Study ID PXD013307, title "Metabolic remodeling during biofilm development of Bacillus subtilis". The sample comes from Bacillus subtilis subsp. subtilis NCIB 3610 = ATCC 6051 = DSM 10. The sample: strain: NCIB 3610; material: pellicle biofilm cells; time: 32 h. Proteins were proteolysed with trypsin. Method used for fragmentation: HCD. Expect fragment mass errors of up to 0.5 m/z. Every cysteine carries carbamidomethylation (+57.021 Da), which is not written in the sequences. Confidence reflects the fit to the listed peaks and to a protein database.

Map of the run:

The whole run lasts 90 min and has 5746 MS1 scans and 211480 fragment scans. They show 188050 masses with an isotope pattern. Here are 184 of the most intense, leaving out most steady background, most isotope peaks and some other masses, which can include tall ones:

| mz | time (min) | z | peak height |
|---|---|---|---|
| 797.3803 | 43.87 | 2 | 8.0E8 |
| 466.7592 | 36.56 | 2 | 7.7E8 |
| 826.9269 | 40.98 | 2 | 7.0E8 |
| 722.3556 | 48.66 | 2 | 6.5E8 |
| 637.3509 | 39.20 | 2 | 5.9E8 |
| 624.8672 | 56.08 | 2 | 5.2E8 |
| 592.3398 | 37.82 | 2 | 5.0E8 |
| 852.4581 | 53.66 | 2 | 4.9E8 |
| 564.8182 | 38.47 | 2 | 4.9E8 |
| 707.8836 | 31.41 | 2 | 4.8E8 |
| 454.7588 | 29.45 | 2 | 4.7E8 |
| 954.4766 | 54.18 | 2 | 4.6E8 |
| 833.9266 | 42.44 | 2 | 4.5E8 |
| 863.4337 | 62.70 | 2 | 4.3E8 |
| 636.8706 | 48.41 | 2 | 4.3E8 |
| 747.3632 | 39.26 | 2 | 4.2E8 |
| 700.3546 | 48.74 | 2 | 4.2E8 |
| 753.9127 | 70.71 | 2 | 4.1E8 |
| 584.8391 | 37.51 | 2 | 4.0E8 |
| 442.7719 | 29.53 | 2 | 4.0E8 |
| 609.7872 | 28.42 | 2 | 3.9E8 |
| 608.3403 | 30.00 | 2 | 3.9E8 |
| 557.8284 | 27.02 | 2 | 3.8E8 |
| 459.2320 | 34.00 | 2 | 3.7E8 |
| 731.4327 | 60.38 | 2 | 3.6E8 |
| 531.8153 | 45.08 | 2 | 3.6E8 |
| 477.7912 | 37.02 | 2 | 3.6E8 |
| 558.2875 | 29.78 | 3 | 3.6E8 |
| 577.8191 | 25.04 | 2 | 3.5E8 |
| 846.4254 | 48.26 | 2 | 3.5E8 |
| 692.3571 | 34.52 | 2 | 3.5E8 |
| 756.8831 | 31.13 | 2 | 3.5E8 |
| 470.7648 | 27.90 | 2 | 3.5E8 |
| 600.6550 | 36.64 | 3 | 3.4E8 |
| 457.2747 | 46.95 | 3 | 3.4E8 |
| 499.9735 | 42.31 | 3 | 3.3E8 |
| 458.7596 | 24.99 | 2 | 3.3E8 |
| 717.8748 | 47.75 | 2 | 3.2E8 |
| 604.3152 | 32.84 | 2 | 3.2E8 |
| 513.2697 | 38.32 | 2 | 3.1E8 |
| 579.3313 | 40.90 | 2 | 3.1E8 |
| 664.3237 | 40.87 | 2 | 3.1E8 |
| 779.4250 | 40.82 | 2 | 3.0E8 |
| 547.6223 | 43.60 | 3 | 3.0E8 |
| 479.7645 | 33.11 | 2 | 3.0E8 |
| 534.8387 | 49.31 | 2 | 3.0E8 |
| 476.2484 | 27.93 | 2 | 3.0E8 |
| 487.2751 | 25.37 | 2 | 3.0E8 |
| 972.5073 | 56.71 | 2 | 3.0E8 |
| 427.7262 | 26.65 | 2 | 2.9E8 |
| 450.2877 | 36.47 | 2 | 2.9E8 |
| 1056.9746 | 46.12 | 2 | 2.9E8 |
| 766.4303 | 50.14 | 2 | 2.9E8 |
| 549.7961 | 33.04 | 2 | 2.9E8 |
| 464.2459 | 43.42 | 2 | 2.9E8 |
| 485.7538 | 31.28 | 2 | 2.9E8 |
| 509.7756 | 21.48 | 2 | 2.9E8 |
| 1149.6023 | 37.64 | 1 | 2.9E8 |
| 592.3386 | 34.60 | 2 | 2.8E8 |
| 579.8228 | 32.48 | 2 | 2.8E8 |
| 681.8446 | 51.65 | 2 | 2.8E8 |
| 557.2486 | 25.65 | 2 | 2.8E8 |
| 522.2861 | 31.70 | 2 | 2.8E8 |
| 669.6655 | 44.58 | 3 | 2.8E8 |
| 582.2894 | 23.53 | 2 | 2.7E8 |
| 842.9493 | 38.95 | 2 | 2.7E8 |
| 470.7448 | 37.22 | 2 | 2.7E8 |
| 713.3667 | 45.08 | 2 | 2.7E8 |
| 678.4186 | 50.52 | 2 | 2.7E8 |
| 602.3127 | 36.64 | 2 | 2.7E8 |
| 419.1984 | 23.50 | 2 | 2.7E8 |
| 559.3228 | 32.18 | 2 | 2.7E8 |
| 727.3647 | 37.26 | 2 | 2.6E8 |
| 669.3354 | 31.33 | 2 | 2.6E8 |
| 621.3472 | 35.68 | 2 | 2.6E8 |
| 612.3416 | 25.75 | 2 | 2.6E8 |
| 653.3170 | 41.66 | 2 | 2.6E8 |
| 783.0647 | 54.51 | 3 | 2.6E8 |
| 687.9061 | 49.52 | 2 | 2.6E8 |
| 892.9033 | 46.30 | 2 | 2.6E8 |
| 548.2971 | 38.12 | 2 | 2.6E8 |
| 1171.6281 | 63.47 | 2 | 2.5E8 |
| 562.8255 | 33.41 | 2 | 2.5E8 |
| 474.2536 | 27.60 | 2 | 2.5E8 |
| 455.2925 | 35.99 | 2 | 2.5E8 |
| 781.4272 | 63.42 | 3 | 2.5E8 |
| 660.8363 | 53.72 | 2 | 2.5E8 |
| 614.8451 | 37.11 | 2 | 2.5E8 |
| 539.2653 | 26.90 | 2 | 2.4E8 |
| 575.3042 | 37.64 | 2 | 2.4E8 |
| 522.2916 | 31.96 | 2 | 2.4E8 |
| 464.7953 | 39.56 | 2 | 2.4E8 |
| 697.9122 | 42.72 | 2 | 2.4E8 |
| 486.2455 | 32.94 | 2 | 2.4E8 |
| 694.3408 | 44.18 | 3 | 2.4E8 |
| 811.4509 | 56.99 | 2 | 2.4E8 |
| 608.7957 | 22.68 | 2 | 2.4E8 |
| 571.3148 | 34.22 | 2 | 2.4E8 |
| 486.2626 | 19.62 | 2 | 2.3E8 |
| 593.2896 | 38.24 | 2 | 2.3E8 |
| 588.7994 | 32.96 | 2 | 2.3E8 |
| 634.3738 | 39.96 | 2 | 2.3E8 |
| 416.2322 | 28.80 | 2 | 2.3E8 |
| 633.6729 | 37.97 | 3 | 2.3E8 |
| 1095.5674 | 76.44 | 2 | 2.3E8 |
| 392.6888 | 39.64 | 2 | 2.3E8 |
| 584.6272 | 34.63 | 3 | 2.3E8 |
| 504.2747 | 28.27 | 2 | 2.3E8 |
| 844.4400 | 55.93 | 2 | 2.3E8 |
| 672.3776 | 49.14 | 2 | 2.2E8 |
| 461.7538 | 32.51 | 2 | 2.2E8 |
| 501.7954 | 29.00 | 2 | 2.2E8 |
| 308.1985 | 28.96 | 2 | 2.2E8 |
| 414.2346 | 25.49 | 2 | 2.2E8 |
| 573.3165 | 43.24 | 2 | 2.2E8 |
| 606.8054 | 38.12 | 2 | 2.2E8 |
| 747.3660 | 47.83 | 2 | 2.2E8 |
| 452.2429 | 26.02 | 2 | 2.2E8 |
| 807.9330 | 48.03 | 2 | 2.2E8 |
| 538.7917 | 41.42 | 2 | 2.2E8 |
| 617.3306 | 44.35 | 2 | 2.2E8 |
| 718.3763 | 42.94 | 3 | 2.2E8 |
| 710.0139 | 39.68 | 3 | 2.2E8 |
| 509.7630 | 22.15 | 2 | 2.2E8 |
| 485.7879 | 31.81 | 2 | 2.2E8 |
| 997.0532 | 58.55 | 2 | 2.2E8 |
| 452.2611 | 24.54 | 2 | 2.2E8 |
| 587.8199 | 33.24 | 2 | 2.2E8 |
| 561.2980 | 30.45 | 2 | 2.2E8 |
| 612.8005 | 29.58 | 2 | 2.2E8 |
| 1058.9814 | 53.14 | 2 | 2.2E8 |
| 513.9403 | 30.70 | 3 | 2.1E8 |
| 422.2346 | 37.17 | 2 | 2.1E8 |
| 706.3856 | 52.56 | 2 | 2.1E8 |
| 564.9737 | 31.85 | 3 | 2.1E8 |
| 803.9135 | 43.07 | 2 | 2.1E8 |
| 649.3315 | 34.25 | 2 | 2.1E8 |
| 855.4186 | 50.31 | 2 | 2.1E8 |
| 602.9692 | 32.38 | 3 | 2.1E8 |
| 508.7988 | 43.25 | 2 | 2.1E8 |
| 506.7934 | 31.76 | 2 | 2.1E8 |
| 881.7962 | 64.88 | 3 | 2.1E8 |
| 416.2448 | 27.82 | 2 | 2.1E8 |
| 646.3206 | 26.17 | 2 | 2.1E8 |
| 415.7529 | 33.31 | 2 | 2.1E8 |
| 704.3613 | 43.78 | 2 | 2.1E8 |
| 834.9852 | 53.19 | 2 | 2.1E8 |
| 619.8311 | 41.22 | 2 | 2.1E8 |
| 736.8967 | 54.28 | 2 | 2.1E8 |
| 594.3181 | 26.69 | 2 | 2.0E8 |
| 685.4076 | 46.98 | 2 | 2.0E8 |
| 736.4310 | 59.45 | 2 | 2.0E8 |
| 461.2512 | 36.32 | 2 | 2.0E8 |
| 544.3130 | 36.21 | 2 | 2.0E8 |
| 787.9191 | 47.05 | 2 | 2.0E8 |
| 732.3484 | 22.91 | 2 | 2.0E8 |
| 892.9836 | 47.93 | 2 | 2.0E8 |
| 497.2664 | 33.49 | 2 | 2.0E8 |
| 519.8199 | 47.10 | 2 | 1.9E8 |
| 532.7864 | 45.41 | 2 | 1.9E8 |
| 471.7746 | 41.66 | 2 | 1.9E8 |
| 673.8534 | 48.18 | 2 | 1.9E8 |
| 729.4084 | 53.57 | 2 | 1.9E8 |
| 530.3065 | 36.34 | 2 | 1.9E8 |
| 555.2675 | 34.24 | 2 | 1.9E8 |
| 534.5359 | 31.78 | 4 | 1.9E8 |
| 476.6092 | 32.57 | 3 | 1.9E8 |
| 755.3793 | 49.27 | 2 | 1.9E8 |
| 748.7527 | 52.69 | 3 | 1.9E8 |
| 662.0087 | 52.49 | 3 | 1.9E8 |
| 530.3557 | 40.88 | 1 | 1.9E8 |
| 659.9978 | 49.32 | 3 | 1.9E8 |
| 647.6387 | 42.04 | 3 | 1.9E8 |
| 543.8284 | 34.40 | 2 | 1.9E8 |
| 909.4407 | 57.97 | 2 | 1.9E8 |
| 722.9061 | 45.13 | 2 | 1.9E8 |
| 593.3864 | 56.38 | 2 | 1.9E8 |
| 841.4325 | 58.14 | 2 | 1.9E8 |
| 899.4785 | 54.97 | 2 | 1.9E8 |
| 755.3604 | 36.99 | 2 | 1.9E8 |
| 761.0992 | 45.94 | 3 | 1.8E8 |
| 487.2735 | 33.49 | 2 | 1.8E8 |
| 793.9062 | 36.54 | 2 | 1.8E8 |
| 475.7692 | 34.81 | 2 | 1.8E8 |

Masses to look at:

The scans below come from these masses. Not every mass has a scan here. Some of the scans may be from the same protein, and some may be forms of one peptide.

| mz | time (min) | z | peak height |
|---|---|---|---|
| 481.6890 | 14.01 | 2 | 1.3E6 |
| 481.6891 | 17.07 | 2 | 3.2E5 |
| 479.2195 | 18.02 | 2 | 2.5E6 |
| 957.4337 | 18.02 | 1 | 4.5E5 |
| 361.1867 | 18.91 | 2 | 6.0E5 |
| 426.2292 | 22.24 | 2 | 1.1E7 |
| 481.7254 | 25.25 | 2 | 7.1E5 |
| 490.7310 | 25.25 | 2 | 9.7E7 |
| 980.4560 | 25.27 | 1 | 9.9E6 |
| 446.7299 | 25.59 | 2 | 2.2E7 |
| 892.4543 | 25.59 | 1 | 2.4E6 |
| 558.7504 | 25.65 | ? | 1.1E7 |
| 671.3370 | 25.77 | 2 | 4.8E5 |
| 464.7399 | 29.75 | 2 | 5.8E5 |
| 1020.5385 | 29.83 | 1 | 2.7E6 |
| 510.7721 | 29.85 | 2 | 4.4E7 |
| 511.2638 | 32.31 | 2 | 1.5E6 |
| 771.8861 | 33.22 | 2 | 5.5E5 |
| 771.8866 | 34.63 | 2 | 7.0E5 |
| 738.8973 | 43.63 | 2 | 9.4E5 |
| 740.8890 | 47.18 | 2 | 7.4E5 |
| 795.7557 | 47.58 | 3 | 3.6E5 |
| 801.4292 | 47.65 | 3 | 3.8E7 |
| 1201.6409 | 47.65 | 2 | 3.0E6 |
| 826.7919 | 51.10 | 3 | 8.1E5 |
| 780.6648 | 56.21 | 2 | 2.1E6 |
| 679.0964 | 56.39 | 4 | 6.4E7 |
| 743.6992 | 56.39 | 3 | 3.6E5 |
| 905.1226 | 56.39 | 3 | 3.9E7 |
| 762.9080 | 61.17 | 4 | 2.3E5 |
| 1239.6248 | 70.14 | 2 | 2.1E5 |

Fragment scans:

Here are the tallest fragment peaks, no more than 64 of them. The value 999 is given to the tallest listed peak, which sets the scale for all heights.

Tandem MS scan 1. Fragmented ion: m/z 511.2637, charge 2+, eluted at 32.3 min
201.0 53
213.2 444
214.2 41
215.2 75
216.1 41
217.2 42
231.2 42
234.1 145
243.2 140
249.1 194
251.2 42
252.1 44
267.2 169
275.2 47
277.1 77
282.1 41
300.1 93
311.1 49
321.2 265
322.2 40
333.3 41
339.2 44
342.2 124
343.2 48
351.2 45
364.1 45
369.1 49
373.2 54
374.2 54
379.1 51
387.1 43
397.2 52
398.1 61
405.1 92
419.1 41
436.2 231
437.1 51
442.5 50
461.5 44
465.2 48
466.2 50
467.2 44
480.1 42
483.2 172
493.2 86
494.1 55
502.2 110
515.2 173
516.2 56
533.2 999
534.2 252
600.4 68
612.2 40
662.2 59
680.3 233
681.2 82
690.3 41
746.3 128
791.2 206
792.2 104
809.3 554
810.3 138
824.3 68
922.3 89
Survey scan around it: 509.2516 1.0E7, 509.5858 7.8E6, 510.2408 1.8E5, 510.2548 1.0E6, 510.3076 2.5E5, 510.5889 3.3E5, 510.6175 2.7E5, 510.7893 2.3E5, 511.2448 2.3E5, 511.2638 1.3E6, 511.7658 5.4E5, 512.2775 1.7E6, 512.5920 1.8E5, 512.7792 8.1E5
Top hit: VIEFPN(+0.98)SSK (near certain, 98%)
Ions assigned: 213.2 b2, 234.1 y2, 267.2 y5(2+), 321.2 y3, 342.2 b3, 405.1 y7(2+), 419.1 y4-NH3, 436.2 y4, 437.1 y4 iso1, 502.2 p-H2O(2+), 515.2 y5-H2O, 533.2 y5, 534.2 y5 iso1, 662.2 y6-H2O, 680.3 y6, 681.2 y6 iso1, 791.2 y7-H2O, 809.3 y7, 810.3 y7 iso1, 922.3 y8

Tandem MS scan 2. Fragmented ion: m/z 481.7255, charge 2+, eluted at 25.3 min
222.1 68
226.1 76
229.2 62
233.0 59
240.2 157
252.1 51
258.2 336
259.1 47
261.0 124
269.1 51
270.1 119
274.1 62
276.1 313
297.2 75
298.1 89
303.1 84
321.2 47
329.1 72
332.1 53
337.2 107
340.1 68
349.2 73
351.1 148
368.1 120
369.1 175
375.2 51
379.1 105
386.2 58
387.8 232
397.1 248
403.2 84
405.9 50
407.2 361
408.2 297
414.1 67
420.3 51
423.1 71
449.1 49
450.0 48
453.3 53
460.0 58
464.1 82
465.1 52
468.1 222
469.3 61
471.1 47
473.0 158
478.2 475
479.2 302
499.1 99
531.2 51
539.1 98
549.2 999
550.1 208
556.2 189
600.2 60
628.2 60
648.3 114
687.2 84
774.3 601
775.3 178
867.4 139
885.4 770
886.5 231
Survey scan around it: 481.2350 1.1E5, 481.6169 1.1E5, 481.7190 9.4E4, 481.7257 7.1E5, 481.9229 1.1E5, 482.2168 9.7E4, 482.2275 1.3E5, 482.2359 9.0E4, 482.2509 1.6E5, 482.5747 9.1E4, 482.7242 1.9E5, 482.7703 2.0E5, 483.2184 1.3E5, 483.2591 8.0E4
Top hit: unknown

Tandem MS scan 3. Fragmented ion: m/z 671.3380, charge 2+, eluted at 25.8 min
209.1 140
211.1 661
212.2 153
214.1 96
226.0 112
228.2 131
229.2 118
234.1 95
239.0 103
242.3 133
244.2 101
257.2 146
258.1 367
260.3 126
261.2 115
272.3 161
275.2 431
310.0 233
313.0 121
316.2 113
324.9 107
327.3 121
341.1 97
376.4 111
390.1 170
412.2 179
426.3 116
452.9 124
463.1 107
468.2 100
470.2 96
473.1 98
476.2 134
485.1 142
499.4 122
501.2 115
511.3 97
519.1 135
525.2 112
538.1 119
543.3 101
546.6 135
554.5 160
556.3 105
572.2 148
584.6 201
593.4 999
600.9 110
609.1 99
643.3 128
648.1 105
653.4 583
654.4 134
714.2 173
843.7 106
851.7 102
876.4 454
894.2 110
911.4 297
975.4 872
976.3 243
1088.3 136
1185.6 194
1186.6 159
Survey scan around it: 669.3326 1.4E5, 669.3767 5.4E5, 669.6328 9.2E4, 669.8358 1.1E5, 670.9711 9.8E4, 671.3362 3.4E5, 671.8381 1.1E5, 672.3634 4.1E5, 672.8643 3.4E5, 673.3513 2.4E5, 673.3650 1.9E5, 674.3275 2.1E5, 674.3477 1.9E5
Top hit: GVPIVNNEEDQK (near certain, 99%)
Ions assigned: 257.2 y2-H2O, 275.2 y2, 390.1 y3, 501.2 y4-H2O, 519.1 y4, 593.4 y10(2+), 648.1 y5, 876.4 y7, 975.4 y8, 976.3 y8 iso1, 1185.6 y10, 1186.6 y10 iso1

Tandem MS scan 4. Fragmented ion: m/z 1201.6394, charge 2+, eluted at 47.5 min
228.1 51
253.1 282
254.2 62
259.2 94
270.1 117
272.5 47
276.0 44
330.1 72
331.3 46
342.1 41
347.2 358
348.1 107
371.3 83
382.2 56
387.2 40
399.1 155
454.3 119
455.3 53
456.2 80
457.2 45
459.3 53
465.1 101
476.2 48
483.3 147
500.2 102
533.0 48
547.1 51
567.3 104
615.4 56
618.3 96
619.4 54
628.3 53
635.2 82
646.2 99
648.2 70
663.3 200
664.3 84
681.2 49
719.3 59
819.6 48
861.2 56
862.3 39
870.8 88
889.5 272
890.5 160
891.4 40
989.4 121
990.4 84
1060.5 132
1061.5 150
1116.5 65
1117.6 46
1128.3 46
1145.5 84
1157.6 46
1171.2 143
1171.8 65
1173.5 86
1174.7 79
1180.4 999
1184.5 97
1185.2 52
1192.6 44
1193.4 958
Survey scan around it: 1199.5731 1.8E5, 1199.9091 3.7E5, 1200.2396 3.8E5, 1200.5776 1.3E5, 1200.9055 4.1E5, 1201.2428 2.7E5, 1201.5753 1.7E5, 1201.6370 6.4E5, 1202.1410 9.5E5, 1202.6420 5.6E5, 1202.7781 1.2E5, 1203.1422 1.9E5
Top hit: IRETYPELNIIAGNVATAEATR (near certain, 99%)
Ions assigned: 253.1 b2-NH3, 259.2 y2-NH3, 270.1 b2, 276.0 y2, 330.1 y3-NH3, 347.2 y3, 371.3 a3, 382.2 b3-NH3, 399.1 b3, 476.2 y4, 483.3 b4-NH3, 500.2 b4, 547.1 y5, 635.2 a5, 646.2 b5-NH3, 648.2 y6, 663.3 b5, 664.3 b5 iso1, 719.3 y7, 870.8 y17(2+), 889.5 b7, 890.5 b7 iso1, 989.4 y10, 990.4 y10 iso1, 1060.5 y11, 1116.5 b9, 1117.6 b9 iso1, 1145.5 y21(2+), 1173.5 y12, 1174.7 y12 iso1, 1192.6 p-H2O(2+), 1193.4 p-NH3(2+)

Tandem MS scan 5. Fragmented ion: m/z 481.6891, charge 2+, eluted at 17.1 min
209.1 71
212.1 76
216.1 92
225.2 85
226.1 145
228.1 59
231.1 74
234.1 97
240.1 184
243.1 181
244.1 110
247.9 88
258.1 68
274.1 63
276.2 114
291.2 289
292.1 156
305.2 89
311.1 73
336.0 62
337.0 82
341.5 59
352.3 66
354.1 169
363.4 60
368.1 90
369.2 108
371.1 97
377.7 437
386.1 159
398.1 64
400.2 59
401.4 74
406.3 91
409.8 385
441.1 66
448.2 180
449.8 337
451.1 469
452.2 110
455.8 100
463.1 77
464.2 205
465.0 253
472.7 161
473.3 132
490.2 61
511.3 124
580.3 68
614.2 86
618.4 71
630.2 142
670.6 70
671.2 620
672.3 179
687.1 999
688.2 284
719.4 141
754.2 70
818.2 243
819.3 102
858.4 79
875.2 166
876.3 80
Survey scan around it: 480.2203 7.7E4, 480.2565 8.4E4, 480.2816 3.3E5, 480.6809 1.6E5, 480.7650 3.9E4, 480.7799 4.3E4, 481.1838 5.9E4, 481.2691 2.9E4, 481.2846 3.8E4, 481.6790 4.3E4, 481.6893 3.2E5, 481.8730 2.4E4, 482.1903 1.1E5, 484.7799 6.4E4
Top hit: SGM(+15.99)GYCGSK (near certain, 99%)
Ions assigned: 216.1 y2-H2O, 226.1 y4(2+), 234.1 y2, 291.2 y3, 292.1 b3, 336.0 y6(2+), 409.8 y7(2+), 451.1 y4, 452.2 y4 iso1, 472.7 p-H2O(2+), 614.2 y5, 671.2 y6, 672.3 y6 iso1, 818.2 y7, 819.3 y7 iso1, 875.2 y8, 876.3 y8 iso1

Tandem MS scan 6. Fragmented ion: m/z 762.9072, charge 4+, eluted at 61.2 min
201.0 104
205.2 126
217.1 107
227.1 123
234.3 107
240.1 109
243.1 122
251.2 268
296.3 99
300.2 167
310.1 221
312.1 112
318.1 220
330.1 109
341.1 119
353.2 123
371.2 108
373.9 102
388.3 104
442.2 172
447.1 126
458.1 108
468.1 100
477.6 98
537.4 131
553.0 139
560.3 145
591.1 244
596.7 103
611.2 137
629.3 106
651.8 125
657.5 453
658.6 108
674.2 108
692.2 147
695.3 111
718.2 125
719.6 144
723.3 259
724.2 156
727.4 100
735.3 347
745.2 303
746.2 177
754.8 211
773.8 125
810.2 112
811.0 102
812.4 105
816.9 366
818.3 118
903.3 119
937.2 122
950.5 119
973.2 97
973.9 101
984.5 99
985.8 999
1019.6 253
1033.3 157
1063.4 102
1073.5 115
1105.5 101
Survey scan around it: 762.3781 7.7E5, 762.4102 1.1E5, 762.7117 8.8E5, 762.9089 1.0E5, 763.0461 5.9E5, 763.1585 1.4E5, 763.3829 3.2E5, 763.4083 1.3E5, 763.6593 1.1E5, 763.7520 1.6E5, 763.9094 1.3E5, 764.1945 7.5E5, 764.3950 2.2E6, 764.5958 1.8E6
Top hit: ISDVMTKEELVTASVGTTLDEAEKILQK (very likely, 90%)
Ions assigned: 201.0 b2, 388.3 y3, 629.3 y5 or b6-H2O, 816.9 y15(2+), 1073.5 y9

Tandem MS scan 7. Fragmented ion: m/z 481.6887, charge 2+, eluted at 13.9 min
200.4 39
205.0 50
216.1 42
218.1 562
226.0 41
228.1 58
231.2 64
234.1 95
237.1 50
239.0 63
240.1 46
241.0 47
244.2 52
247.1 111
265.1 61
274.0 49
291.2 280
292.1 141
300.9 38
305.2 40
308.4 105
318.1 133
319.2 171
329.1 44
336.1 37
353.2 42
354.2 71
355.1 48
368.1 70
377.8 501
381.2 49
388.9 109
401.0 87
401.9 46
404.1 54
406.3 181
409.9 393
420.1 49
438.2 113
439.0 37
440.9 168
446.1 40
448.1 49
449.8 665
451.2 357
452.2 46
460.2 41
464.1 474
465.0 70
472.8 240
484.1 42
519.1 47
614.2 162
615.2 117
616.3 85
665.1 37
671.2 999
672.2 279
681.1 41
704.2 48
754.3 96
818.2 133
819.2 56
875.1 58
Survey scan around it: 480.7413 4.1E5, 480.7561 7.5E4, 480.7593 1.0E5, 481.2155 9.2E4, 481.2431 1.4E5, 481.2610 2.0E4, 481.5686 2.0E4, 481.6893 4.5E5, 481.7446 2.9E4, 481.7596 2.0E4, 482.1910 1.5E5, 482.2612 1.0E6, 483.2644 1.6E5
Same precursor as scan 5, but 3 min earlier. The peaks in common include that scan's y3, y4, y4(2+), y5, y6, y6(2+), y7 and y7(2+).
Top hit: SGM(+15.99)GYCGSK (near certain, 99%)
Ions assigned: 216.1 y2-H2O, 226.0 y4(2+), 234.1 y2, 274.0 b3-H2O, 291.2 y3, 292.1 b3, 336.1 y6(2+), 409.9 y7(2+), 438.2 y8(2+), 451.2 y4, 452.2 y4 iso1, 472.8 p-H2O(2+), 614.2 y5, 671.2 y6, 818.2 y7, 819.2 y7 iso1

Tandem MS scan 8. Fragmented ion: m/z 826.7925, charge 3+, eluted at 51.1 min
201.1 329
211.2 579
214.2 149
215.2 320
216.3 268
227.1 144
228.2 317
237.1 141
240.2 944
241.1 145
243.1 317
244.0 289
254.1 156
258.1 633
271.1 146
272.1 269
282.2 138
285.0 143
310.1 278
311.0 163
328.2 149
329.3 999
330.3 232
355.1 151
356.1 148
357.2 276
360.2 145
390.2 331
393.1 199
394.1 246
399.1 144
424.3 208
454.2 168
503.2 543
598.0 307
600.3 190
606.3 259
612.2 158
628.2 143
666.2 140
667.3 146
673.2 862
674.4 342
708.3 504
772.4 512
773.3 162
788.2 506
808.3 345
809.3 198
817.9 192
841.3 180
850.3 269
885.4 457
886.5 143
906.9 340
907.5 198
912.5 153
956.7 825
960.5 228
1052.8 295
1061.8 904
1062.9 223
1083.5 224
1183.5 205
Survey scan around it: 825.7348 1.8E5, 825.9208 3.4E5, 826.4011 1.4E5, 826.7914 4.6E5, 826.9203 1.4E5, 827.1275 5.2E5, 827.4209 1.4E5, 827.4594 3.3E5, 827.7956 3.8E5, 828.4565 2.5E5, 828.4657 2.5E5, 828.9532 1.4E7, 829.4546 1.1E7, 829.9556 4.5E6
Top hit: ISGVPIVNNEEDQK(+70.04)LVGIITNR (likely, 75%) or something else (long shot, 25%)
Ions assigned: 201.1 b2, 258.1 b3, 271.1 y2-H2O, 357.2 b4, 390.2 y3, 454.2 b5, 503.2 y4, 606.3 y10(2+), 673.2 y6, 674.4 y6 iso1, 708.3 y18(3+), 772.4 y7, 773.3 y7 iso1, 850.3 y14(2+), 885.4 y8, 886.5 y8 iso1, 906.9 y15(2+), 956.7 y16(2+), 1061.8 y18(2+), 1183.5 y21(2+)

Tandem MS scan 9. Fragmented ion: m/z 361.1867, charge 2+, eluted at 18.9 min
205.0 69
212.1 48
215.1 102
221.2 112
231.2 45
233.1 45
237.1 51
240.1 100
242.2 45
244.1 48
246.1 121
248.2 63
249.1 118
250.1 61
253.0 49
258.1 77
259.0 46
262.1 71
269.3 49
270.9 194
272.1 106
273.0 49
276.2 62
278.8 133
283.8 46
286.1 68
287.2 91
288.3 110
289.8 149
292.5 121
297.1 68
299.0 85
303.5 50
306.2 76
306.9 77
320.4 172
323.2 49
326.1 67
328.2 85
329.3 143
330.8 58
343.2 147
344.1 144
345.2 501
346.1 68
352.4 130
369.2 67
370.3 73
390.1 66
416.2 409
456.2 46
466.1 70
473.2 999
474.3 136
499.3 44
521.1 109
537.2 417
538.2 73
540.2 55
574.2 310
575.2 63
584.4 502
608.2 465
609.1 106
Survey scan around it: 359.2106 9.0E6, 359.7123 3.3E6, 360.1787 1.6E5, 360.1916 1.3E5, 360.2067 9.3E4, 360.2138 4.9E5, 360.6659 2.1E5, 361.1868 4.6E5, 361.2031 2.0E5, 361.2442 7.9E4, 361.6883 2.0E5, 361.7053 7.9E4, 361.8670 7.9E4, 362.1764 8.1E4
Top hit: M(+15.99)TGAGLR (very likely, 95%)
Ions assigned: 221.2 a2, 249.1 b2, 288.3 y2, 306.2 b3, 328.2 y3-NH3, 345.2 y3, 352.4 p-H2O(2+), 416.2 y4, 473.2 y5, 474.3 y5 iso1, 574.2 y6, 575.2 y6 iso1

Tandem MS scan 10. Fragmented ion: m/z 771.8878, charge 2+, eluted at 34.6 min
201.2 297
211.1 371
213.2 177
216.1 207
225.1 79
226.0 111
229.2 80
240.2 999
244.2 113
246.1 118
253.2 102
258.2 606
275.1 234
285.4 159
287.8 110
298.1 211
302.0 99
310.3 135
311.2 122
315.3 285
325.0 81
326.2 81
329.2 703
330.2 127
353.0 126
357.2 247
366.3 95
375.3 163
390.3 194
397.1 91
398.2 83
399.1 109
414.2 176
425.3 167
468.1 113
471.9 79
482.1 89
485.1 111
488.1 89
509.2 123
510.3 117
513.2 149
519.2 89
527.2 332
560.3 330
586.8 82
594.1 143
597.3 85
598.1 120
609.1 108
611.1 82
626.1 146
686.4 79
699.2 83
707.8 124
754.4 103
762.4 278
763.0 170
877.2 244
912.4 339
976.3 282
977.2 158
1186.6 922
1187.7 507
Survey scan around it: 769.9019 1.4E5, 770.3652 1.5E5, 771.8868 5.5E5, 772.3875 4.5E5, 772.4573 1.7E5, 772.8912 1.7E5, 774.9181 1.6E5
Compared with scan 3, this peptide measures about 201.10 Da heavier. Shared peaks include that scan's y2, y3 and y4.
Top hit: ISGVPIVN(+0.98)NEEDQK (likely, 80%) or ISGVPIVNN(+0.98)EEDQK (long shot, 15%)
Ions assigned, assuming the first: 201.2 b2, 240.2 b3-H2O, 258.2 b3, 275.1 y2, 329.2 a4, 357.2 b4, 390.3 y3, 519.2 y4, 762.4 y6, 763.0 p-H2O(2+), 976.3 y8, 977.2 y8 iso1, 1186.6 y10, 1187.7 y10 iso1

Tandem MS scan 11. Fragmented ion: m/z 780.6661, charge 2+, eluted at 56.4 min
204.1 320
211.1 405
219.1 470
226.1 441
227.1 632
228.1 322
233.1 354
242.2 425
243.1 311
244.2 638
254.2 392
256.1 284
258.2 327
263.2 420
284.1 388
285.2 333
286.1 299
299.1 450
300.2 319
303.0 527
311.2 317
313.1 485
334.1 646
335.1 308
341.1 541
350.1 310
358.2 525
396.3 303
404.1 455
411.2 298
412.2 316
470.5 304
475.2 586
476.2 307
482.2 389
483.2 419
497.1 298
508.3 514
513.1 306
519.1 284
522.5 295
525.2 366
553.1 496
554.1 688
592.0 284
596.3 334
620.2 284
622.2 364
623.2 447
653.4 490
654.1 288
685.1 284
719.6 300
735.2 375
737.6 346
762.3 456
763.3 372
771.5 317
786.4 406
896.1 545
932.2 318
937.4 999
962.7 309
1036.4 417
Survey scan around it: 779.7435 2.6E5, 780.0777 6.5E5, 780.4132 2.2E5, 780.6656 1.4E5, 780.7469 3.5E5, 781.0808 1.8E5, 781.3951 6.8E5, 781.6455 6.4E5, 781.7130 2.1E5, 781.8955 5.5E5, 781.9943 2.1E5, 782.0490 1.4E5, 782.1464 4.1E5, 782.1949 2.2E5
Top hit: no peptide assigned

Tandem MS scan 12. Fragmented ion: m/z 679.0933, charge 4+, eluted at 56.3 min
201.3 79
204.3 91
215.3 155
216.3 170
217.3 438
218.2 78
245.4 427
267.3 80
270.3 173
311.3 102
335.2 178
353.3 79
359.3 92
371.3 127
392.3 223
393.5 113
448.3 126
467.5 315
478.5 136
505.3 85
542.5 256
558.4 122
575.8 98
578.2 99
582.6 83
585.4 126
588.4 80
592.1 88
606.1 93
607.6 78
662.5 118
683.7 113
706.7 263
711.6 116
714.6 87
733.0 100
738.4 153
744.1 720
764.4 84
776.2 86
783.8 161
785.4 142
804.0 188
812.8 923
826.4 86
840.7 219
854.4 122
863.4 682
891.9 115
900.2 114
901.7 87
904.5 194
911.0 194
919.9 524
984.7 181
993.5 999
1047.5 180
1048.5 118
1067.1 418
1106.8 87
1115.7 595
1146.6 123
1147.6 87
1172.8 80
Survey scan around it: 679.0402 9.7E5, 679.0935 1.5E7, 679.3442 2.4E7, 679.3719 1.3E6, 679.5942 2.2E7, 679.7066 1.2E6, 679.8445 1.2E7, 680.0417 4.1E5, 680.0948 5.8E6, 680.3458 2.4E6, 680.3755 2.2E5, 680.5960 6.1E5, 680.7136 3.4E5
Top hit: GVITNPFFLTPDHQVFDAEHLMGK (near certain, 99%)
Ions assigned: 204.3 y2, 270.3 b3, 335.2 y3, 353.3 b4-H2O, 371.3 b4, 448.3 y4, 575.8 y15(3+), 585.4 y5, 607.6 y16-H2O(3+), 662.5 y17(3+), 706.7 y12(2+), 744.1 y19(3+), 785.4 y7, 812.8 y14(2+), 863.4 y15(2+), 919.9 y16(2+), 1047.5 y9, 1048.5 y9 iso1, 1146.6 y10, 1147.6 y10 iso1

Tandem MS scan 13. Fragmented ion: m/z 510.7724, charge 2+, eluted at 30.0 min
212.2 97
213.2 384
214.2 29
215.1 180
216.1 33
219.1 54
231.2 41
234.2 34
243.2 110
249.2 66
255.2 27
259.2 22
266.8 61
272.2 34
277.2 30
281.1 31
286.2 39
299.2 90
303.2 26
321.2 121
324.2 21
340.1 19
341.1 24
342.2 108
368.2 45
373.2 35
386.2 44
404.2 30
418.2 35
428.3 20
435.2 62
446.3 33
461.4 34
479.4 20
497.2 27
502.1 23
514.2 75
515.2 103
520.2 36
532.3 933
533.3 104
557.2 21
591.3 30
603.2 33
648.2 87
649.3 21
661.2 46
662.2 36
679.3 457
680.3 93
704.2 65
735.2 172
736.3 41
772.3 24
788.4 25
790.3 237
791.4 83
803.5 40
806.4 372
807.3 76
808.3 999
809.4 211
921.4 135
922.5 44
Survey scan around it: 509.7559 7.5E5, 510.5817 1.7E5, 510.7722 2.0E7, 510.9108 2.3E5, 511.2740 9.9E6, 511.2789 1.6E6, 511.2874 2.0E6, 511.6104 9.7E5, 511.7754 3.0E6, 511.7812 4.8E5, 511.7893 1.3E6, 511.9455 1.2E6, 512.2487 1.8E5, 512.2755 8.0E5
Against scan 1, this peptide measures about 0.98 Da lighter. The peaks in common include scan 1's b2, b3, y2 and y3.
Top hit: VIEFPNSSK (near certain, 99%)
Ions assigned: 213.2 b2, 234.2 y2, 303.2 y3-H2O, 321.2 y3, 324.2 b3-H2O, 342.2 b3, 418.2 y4-NH3, 435.2 y4, 514.2 y5-H2O, 515.2 y5-NH3, 532.3 y5, 533.3 y5 iso1, 661.2 y6-H2O, 679.3 y6, 680.3 y6 iso1, 790.3 y7-H2O, 791.4 y7-H2O iso1, 808.3 y7, 809.4 y7 iso1, 921.4 y8, 922.5 y8 iso1

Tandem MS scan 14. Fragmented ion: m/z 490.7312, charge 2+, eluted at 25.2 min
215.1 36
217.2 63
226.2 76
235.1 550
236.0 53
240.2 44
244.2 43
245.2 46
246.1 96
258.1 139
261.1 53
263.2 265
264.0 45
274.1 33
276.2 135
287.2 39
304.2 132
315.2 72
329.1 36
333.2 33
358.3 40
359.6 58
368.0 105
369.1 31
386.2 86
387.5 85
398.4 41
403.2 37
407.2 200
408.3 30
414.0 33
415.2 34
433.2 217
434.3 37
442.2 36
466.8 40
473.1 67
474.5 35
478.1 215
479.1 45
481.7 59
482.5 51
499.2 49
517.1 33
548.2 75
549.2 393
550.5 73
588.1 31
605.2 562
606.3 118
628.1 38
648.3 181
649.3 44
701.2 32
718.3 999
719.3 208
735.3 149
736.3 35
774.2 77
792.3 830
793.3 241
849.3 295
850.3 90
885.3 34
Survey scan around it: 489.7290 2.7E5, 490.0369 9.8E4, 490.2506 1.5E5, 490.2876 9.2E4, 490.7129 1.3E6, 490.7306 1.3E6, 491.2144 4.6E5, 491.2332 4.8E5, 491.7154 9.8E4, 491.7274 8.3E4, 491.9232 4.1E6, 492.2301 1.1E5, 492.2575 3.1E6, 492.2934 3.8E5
Top hit: GMGSVAAMEK (near certain, 99%)
Ions assigned: 246.1 b3, 258.1 y2-H2O, 276.2 y2, 315.2 b4-H2O, 333.2 b4, 368.0 y7(2+), 407.2 y3, 408.3 y3 iso1, 478.1 y4, 479.1 y4 iso1, 549.2 y5, 648.3 y6, 649.3 y6 iso1, 718.3 y7-NH3, 719.3 y7-NH3 iso1, 735.3 y7, 736.3 y7 iso1, 792.3 y8, 793.3 y8 iso1

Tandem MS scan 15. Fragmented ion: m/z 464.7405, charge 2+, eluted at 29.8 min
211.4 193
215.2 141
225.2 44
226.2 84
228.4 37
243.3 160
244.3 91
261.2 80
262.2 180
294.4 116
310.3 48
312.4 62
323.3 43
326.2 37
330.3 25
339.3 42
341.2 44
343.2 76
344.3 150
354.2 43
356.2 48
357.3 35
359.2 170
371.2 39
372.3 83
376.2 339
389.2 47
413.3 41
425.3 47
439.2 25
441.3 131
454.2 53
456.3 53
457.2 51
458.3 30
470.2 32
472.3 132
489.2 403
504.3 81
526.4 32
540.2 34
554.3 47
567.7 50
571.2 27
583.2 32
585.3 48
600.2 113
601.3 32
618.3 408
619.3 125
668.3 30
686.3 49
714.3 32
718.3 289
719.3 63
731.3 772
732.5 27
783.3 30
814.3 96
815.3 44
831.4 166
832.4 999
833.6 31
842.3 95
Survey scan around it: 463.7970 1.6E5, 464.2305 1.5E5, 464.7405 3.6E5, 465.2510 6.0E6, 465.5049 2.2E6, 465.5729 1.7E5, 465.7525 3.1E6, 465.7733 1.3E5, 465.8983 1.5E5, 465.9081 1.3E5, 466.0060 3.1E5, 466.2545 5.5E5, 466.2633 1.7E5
Top hit: PLVDDQNK (near certain, 99%)
Ions assigned: 261.2 y2, 371.2 y3-H2O, 372.3 y3-NH3, 389.2 y3, 425.3 b4, 504.3 y4, 540.2 b5, 619.3 y5, 668.3 b6, 718.3 y6, 719.3 y6 iso1, 814.3 y7-NH3, 815.3 y7-NH3 iso1, 831.4 y7

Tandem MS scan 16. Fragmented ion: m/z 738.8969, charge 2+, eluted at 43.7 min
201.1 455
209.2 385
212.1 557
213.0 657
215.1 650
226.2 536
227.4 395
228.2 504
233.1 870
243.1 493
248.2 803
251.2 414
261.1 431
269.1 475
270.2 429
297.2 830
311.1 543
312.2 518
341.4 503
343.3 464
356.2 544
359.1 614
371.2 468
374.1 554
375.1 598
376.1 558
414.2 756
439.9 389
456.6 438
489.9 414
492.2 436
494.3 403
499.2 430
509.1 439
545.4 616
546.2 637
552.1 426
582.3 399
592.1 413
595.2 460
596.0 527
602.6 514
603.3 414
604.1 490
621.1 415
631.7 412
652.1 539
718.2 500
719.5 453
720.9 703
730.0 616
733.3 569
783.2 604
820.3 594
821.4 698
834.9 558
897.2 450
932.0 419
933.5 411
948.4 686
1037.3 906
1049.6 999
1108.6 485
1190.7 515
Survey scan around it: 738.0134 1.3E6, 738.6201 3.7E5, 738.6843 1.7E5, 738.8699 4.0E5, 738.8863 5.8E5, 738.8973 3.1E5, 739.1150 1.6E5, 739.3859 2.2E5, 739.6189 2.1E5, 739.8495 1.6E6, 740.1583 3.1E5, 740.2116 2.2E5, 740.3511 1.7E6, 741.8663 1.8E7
Top hit: LGGSLTQSSILNMR (very likely, 90%)
Ions assigned: 228.2 b3, 730.0 p-H2O(2+), 733.3 y6, 820.3 y7, 948.4 y8, 1049.6 y9

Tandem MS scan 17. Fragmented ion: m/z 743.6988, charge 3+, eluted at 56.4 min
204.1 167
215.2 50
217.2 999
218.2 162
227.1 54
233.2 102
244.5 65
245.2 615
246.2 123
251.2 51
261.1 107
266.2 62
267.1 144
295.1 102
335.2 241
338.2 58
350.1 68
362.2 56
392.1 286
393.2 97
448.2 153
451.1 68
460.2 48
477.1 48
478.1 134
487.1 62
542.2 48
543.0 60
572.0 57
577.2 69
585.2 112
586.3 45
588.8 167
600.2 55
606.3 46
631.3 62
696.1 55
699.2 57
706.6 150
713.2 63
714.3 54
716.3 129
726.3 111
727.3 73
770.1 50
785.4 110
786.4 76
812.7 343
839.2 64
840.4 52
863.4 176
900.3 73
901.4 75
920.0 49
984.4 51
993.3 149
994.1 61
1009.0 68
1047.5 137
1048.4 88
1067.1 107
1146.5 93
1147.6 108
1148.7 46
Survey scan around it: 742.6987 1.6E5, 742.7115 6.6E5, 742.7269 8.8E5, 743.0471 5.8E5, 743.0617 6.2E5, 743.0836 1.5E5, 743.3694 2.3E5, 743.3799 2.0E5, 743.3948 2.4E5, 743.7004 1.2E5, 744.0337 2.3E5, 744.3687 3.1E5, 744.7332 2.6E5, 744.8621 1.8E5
Compared with scan 12, the neutral mass is about 484.27 Da lighter. The two peak together, so the shorter may have broken off the longer in the ion source. Shared peaks include that scan's y4, y5, y7, y9, y10, y12(2+), y14(2+) and y15(2+).
Top hit: PFFLTPDHQVFDAEHLMGK (near certain, 99%)
Ions assigned: 204.1 y2, 217.2 a2, 227.1 b2-H2O, 245.2 b2, 335.2 y3, 392.1 b3, 393.2 b3 iso1, 448.2 y4, 478.1 b8(2+), 585.2 y5, 586.3 y5 iso1, 606.3 b5, 706.6 y12(2+), 785.4 y7, 812.7 y14(2+), 863.4 y15(2+), 900.3 y8, 993.3 y17(2+), 1047.5 y9, 1048.4 y9 iso1, 1146.5 y10

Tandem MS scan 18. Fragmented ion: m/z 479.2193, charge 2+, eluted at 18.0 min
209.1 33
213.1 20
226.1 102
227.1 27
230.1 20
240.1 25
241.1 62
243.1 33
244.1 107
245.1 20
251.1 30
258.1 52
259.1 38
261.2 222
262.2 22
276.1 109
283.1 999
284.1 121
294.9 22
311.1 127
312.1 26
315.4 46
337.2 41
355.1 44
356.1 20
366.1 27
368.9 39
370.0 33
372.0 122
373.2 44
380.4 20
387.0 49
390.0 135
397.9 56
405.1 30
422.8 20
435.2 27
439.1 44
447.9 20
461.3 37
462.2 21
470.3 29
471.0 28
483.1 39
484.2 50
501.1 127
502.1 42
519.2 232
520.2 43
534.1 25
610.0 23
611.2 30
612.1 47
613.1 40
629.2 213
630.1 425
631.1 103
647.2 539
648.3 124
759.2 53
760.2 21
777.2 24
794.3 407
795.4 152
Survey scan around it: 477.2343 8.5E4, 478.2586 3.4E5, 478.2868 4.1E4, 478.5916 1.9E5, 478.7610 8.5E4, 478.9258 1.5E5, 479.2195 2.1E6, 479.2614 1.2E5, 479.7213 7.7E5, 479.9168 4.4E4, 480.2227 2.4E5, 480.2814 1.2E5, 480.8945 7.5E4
Top hit: YFQEENK (near certain, 99%)
Ions assigned: 243.1 y2-H2O, 244.1 y2-NH3, 261.2 y2, 283.1 a2, 311.1 b2, 390.0 y3, 439.1 b3, 501.1 y4-H2O, 519.2 y4, 520.2 y4 iso1, 629.2 y5-H2O, 647.2 y5, 648.3 y5 iso1, 777.2 y6-NH3, 794.3 y6, 795.4 y6 iso1

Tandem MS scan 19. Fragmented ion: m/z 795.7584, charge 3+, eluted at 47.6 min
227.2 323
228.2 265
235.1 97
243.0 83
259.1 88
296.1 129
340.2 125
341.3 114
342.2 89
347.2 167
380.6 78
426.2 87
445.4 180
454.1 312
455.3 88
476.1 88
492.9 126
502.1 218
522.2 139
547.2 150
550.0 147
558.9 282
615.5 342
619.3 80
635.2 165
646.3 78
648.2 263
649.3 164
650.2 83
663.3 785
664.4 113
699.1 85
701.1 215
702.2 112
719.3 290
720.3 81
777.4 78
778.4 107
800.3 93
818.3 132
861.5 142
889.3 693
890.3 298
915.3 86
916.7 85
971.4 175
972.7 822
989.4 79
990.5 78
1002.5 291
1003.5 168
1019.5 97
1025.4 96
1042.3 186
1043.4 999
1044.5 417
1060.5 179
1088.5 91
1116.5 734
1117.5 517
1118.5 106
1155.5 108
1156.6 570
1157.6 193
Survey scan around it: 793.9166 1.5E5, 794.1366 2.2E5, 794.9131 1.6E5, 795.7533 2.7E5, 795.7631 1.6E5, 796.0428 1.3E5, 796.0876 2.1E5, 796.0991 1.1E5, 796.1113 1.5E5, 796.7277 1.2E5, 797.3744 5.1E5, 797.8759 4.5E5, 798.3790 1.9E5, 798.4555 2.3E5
Top hit: no reliable match

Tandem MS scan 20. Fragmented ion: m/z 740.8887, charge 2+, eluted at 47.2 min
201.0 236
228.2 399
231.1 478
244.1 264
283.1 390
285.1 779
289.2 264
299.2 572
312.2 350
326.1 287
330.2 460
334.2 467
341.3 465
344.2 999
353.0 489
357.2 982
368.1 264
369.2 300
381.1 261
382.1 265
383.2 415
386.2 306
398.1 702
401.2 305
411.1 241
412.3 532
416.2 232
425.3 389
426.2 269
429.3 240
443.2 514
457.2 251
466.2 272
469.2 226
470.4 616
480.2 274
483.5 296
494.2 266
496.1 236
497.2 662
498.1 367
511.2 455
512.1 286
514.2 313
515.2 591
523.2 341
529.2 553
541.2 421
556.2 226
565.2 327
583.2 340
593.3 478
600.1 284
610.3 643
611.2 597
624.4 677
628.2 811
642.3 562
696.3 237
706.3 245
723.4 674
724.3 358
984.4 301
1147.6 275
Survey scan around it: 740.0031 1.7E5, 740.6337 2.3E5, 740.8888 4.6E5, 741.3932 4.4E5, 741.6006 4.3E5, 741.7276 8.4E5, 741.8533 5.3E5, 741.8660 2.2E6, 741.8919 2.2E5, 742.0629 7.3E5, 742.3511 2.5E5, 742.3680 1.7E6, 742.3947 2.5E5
Top hit: DAFYANTEVIPLK (very likely, 90%)
Ions assigned: 334.2 b3, 357.2 y3, 457.2 y8(2+), 469.2 a4, 470.4 y4, 497.2 b4, 984.4 y9, 1147.6 y10

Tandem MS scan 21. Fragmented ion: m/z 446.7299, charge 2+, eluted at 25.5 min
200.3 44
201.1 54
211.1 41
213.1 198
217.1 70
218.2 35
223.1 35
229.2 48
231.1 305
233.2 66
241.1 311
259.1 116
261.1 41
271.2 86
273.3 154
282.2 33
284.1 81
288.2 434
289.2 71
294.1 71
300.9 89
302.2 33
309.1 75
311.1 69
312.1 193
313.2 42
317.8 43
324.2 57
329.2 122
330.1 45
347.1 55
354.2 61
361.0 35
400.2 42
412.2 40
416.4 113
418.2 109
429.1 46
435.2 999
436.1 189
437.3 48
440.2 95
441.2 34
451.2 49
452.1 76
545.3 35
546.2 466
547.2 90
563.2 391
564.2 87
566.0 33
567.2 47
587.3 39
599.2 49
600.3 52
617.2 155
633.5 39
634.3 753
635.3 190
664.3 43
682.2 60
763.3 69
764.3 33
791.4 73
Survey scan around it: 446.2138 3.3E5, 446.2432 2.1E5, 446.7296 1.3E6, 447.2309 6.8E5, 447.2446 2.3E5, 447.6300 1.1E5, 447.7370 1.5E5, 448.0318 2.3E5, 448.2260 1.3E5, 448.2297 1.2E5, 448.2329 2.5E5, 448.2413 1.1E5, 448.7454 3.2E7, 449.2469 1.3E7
Top hit: EEAQFIR (very likely, 90%)
Ions assigned: 231.1 a2, 241.1 b2-H2O, 259.1 b2, 271.2 y2-NH3, 288.2 y2, 302.2 a3, 312.1 b3-H2O, 330.1 b3, 418.2 y3-NH3, 435.2 y3, 436.1 y3 iso1, 440.2 b4-H2O, 546.2 y4-NH3, 547.2 y4-NH3 iso1, 563.2 y4, 564.2 y4 iso1, 617.2 y5-NH3, 634.3 y5, 635.3 y5 iso1, 763.3 y6, 764.3 y6 iso1

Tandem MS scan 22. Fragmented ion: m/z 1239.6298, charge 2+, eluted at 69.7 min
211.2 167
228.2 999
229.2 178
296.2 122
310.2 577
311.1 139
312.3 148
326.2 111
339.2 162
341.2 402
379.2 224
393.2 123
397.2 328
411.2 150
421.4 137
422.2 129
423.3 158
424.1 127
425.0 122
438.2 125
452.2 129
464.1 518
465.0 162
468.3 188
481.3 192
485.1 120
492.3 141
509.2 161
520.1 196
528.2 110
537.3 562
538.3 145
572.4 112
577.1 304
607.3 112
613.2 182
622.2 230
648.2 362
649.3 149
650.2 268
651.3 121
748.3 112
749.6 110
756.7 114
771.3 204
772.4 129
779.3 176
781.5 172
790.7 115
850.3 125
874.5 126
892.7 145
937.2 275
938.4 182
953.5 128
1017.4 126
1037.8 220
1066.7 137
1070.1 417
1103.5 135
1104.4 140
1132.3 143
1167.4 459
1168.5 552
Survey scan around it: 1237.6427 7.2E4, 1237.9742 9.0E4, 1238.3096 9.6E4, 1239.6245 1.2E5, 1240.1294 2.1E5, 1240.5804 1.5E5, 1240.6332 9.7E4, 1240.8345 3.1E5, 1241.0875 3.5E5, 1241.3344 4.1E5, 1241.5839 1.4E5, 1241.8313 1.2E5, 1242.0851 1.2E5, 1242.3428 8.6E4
Top hit: LNIPVISAGMDTVTESAMAIAM(+15.99)AR (near certain, 99%)
Ions assigned: 228.2 b2, 341.2 b3, 393.2 y3, 438.2 b4, 464.1 y4, 465.0 y4 iso1, 509.2 a5, 520.1 b5-NH3, 537.3 b5, 538.3 b5 iso1, 577.1 y5, 648.2 y6, 649.3 y6 iso1, 650.2 b6, 651.3 b6 iso1, 779.3 y7, 850.3 y8, 937.2 y9, 938.4 y9 iso1, 1167.4 y11

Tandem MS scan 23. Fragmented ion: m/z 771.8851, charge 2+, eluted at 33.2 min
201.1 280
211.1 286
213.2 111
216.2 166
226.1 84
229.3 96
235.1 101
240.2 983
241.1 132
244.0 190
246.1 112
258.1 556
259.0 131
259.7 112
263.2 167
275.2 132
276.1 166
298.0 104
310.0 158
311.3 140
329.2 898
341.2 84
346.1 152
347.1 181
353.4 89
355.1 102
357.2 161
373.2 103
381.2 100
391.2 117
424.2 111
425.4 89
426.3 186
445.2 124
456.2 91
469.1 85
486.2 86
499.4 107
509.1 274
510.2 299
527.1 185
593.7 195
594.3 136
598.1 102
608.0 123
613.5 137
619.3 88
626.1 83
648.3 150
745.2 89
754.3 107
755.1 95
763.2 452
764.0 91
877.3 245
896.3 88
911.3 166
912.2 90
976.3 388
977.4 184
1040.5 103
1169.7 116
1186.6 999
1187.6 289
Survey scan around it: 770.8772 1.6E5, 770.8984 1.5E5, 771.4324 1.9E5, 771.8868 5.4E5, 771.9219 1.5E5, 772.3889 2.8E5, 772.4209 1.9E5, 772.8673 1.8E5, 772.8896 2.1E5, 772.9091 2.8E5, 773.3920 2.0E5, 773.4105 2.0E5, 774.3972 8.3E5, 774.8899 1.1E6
Top hit: ISGVPIVNNEEDQ(+0.98)K (toss-up, 50%) or ISGVPIVNN(+0.98)EEDQK (long shot, 35%) or ISGVPIVN(+0.98)NEEDQK (long shot, 10%)
Ions assigned, assuming the first: 201.1 b2, 240.2 b3-H2O, 258.1 b3, 276.1 y2, 329.2 a4, 357.2 b4, 391.2 y3, 426.3 a5, 648.3 b7-H2O, 877.3 y7, 976.3 y8, 977.4 y8 iso1, 1186.6 y10, 1187.6 y10 iso1

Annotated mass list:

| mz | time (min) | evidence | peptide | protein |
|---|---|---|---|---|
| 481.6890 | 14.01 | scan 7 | SGM(+15.99)GYCGSK | guaB |
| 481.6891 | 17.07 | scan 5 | SGM(+15.99)GYCGSK | guaB |
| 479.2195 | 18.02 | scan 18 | YFQEENK | guaB |
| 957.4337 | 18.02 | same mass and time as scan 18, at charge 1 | YFQEENK | guaB |
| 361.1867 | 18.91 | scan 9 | M(+15.99)TGAGLR | guaB |
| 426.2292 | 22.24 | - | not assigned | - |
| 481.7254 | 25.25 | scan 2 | not assigned | - |
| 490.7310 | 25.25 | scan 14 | GMGSVAAMEK | guaB |
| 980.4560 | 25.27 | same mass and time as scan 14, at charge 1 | GMGSVAAMEK | guaB |
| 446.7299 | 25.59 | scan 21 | EEAQFIR | guaB |
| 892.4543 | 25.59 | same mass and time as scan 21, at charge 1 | EEAQFIR | guaB |
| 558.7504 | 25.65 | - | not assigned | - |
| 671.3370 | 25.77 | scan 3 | GVPIVNNEEDQK | guaB |
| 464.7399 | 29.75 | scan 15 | PLVDDQNK | guaB |
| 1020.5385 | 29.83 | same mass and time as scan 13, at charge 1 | VIEFPNSSK | guaB |
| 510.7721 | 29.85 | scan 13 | VIEFPNSSK | guaB |
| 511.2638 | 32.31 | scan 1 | VIEFPN(+0.98)SSK | guaB |
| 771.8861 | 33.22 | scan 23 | ISGVPIVNNEEDQ(+0.98)K (site uncertain) | guaB |
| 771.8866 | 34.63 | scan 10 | ISGVPIVN(+0.98)NEEDQK (site uncertain) | guaB |
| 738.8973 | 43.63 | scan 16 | LGGSLTQSSILNMR | speA |
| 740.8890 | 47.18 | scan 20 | DAFYANTEVIPLK | speA |
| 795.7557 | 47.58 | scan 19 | not assigned | - |
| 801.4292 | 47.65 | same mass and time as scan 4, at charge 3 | IRETYPELNIIAGNVATAEATR | guaB |
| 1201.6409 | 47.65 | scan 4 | IRETYPELNIIAGNVATAEATR | guaB |
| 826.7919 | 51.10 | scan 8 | ISGVPIVNNEEDQK(+70.04)LVGIITNR (uncertain) | guaB, if the peptide is right |
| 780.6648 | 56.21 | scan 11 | not assigned | - |
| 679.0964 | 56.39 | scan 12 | GVITNPFFLTPDHQVFDAEHLMGK | guaB |
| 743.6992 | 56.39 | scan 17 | PFFLTPDHQVFDAEHLMGK | guaB |
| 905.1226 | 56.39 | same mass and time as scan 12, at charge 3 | GVITNPFFLTPDHQVFDAEHLMGK | guaB |
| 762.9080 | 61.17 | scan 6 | ISDVMTKEELVTASVGTTLDEAEKILQK | guaB |
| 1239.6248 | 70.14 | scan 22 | LNIPVISAGMDTVTESAMAIAM(+15.99)AR | guaB |

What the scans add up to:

- Scans 1, 3, 4, 5, 6, 7, 9, 10, 12, 13, 14, 15, 17, 18, 21, 22 and 23: 14 peptides of Inosine-5'-monophosphate dehydrogenase (guaB, P21879). These scans cover residues 42-65, 94-117, 120-133, 153-180, 187-194, 207-215, 267-288, 390-399, 405-411, 441-449 and 456-469 of its 488 residues. Scan 8 may belong here too.
- Scans 16 and 20: 2 peptides of Arginine decarboxylase (speA, P21885). These scans cover residues 227-240 and 412-424 of its 490 residues.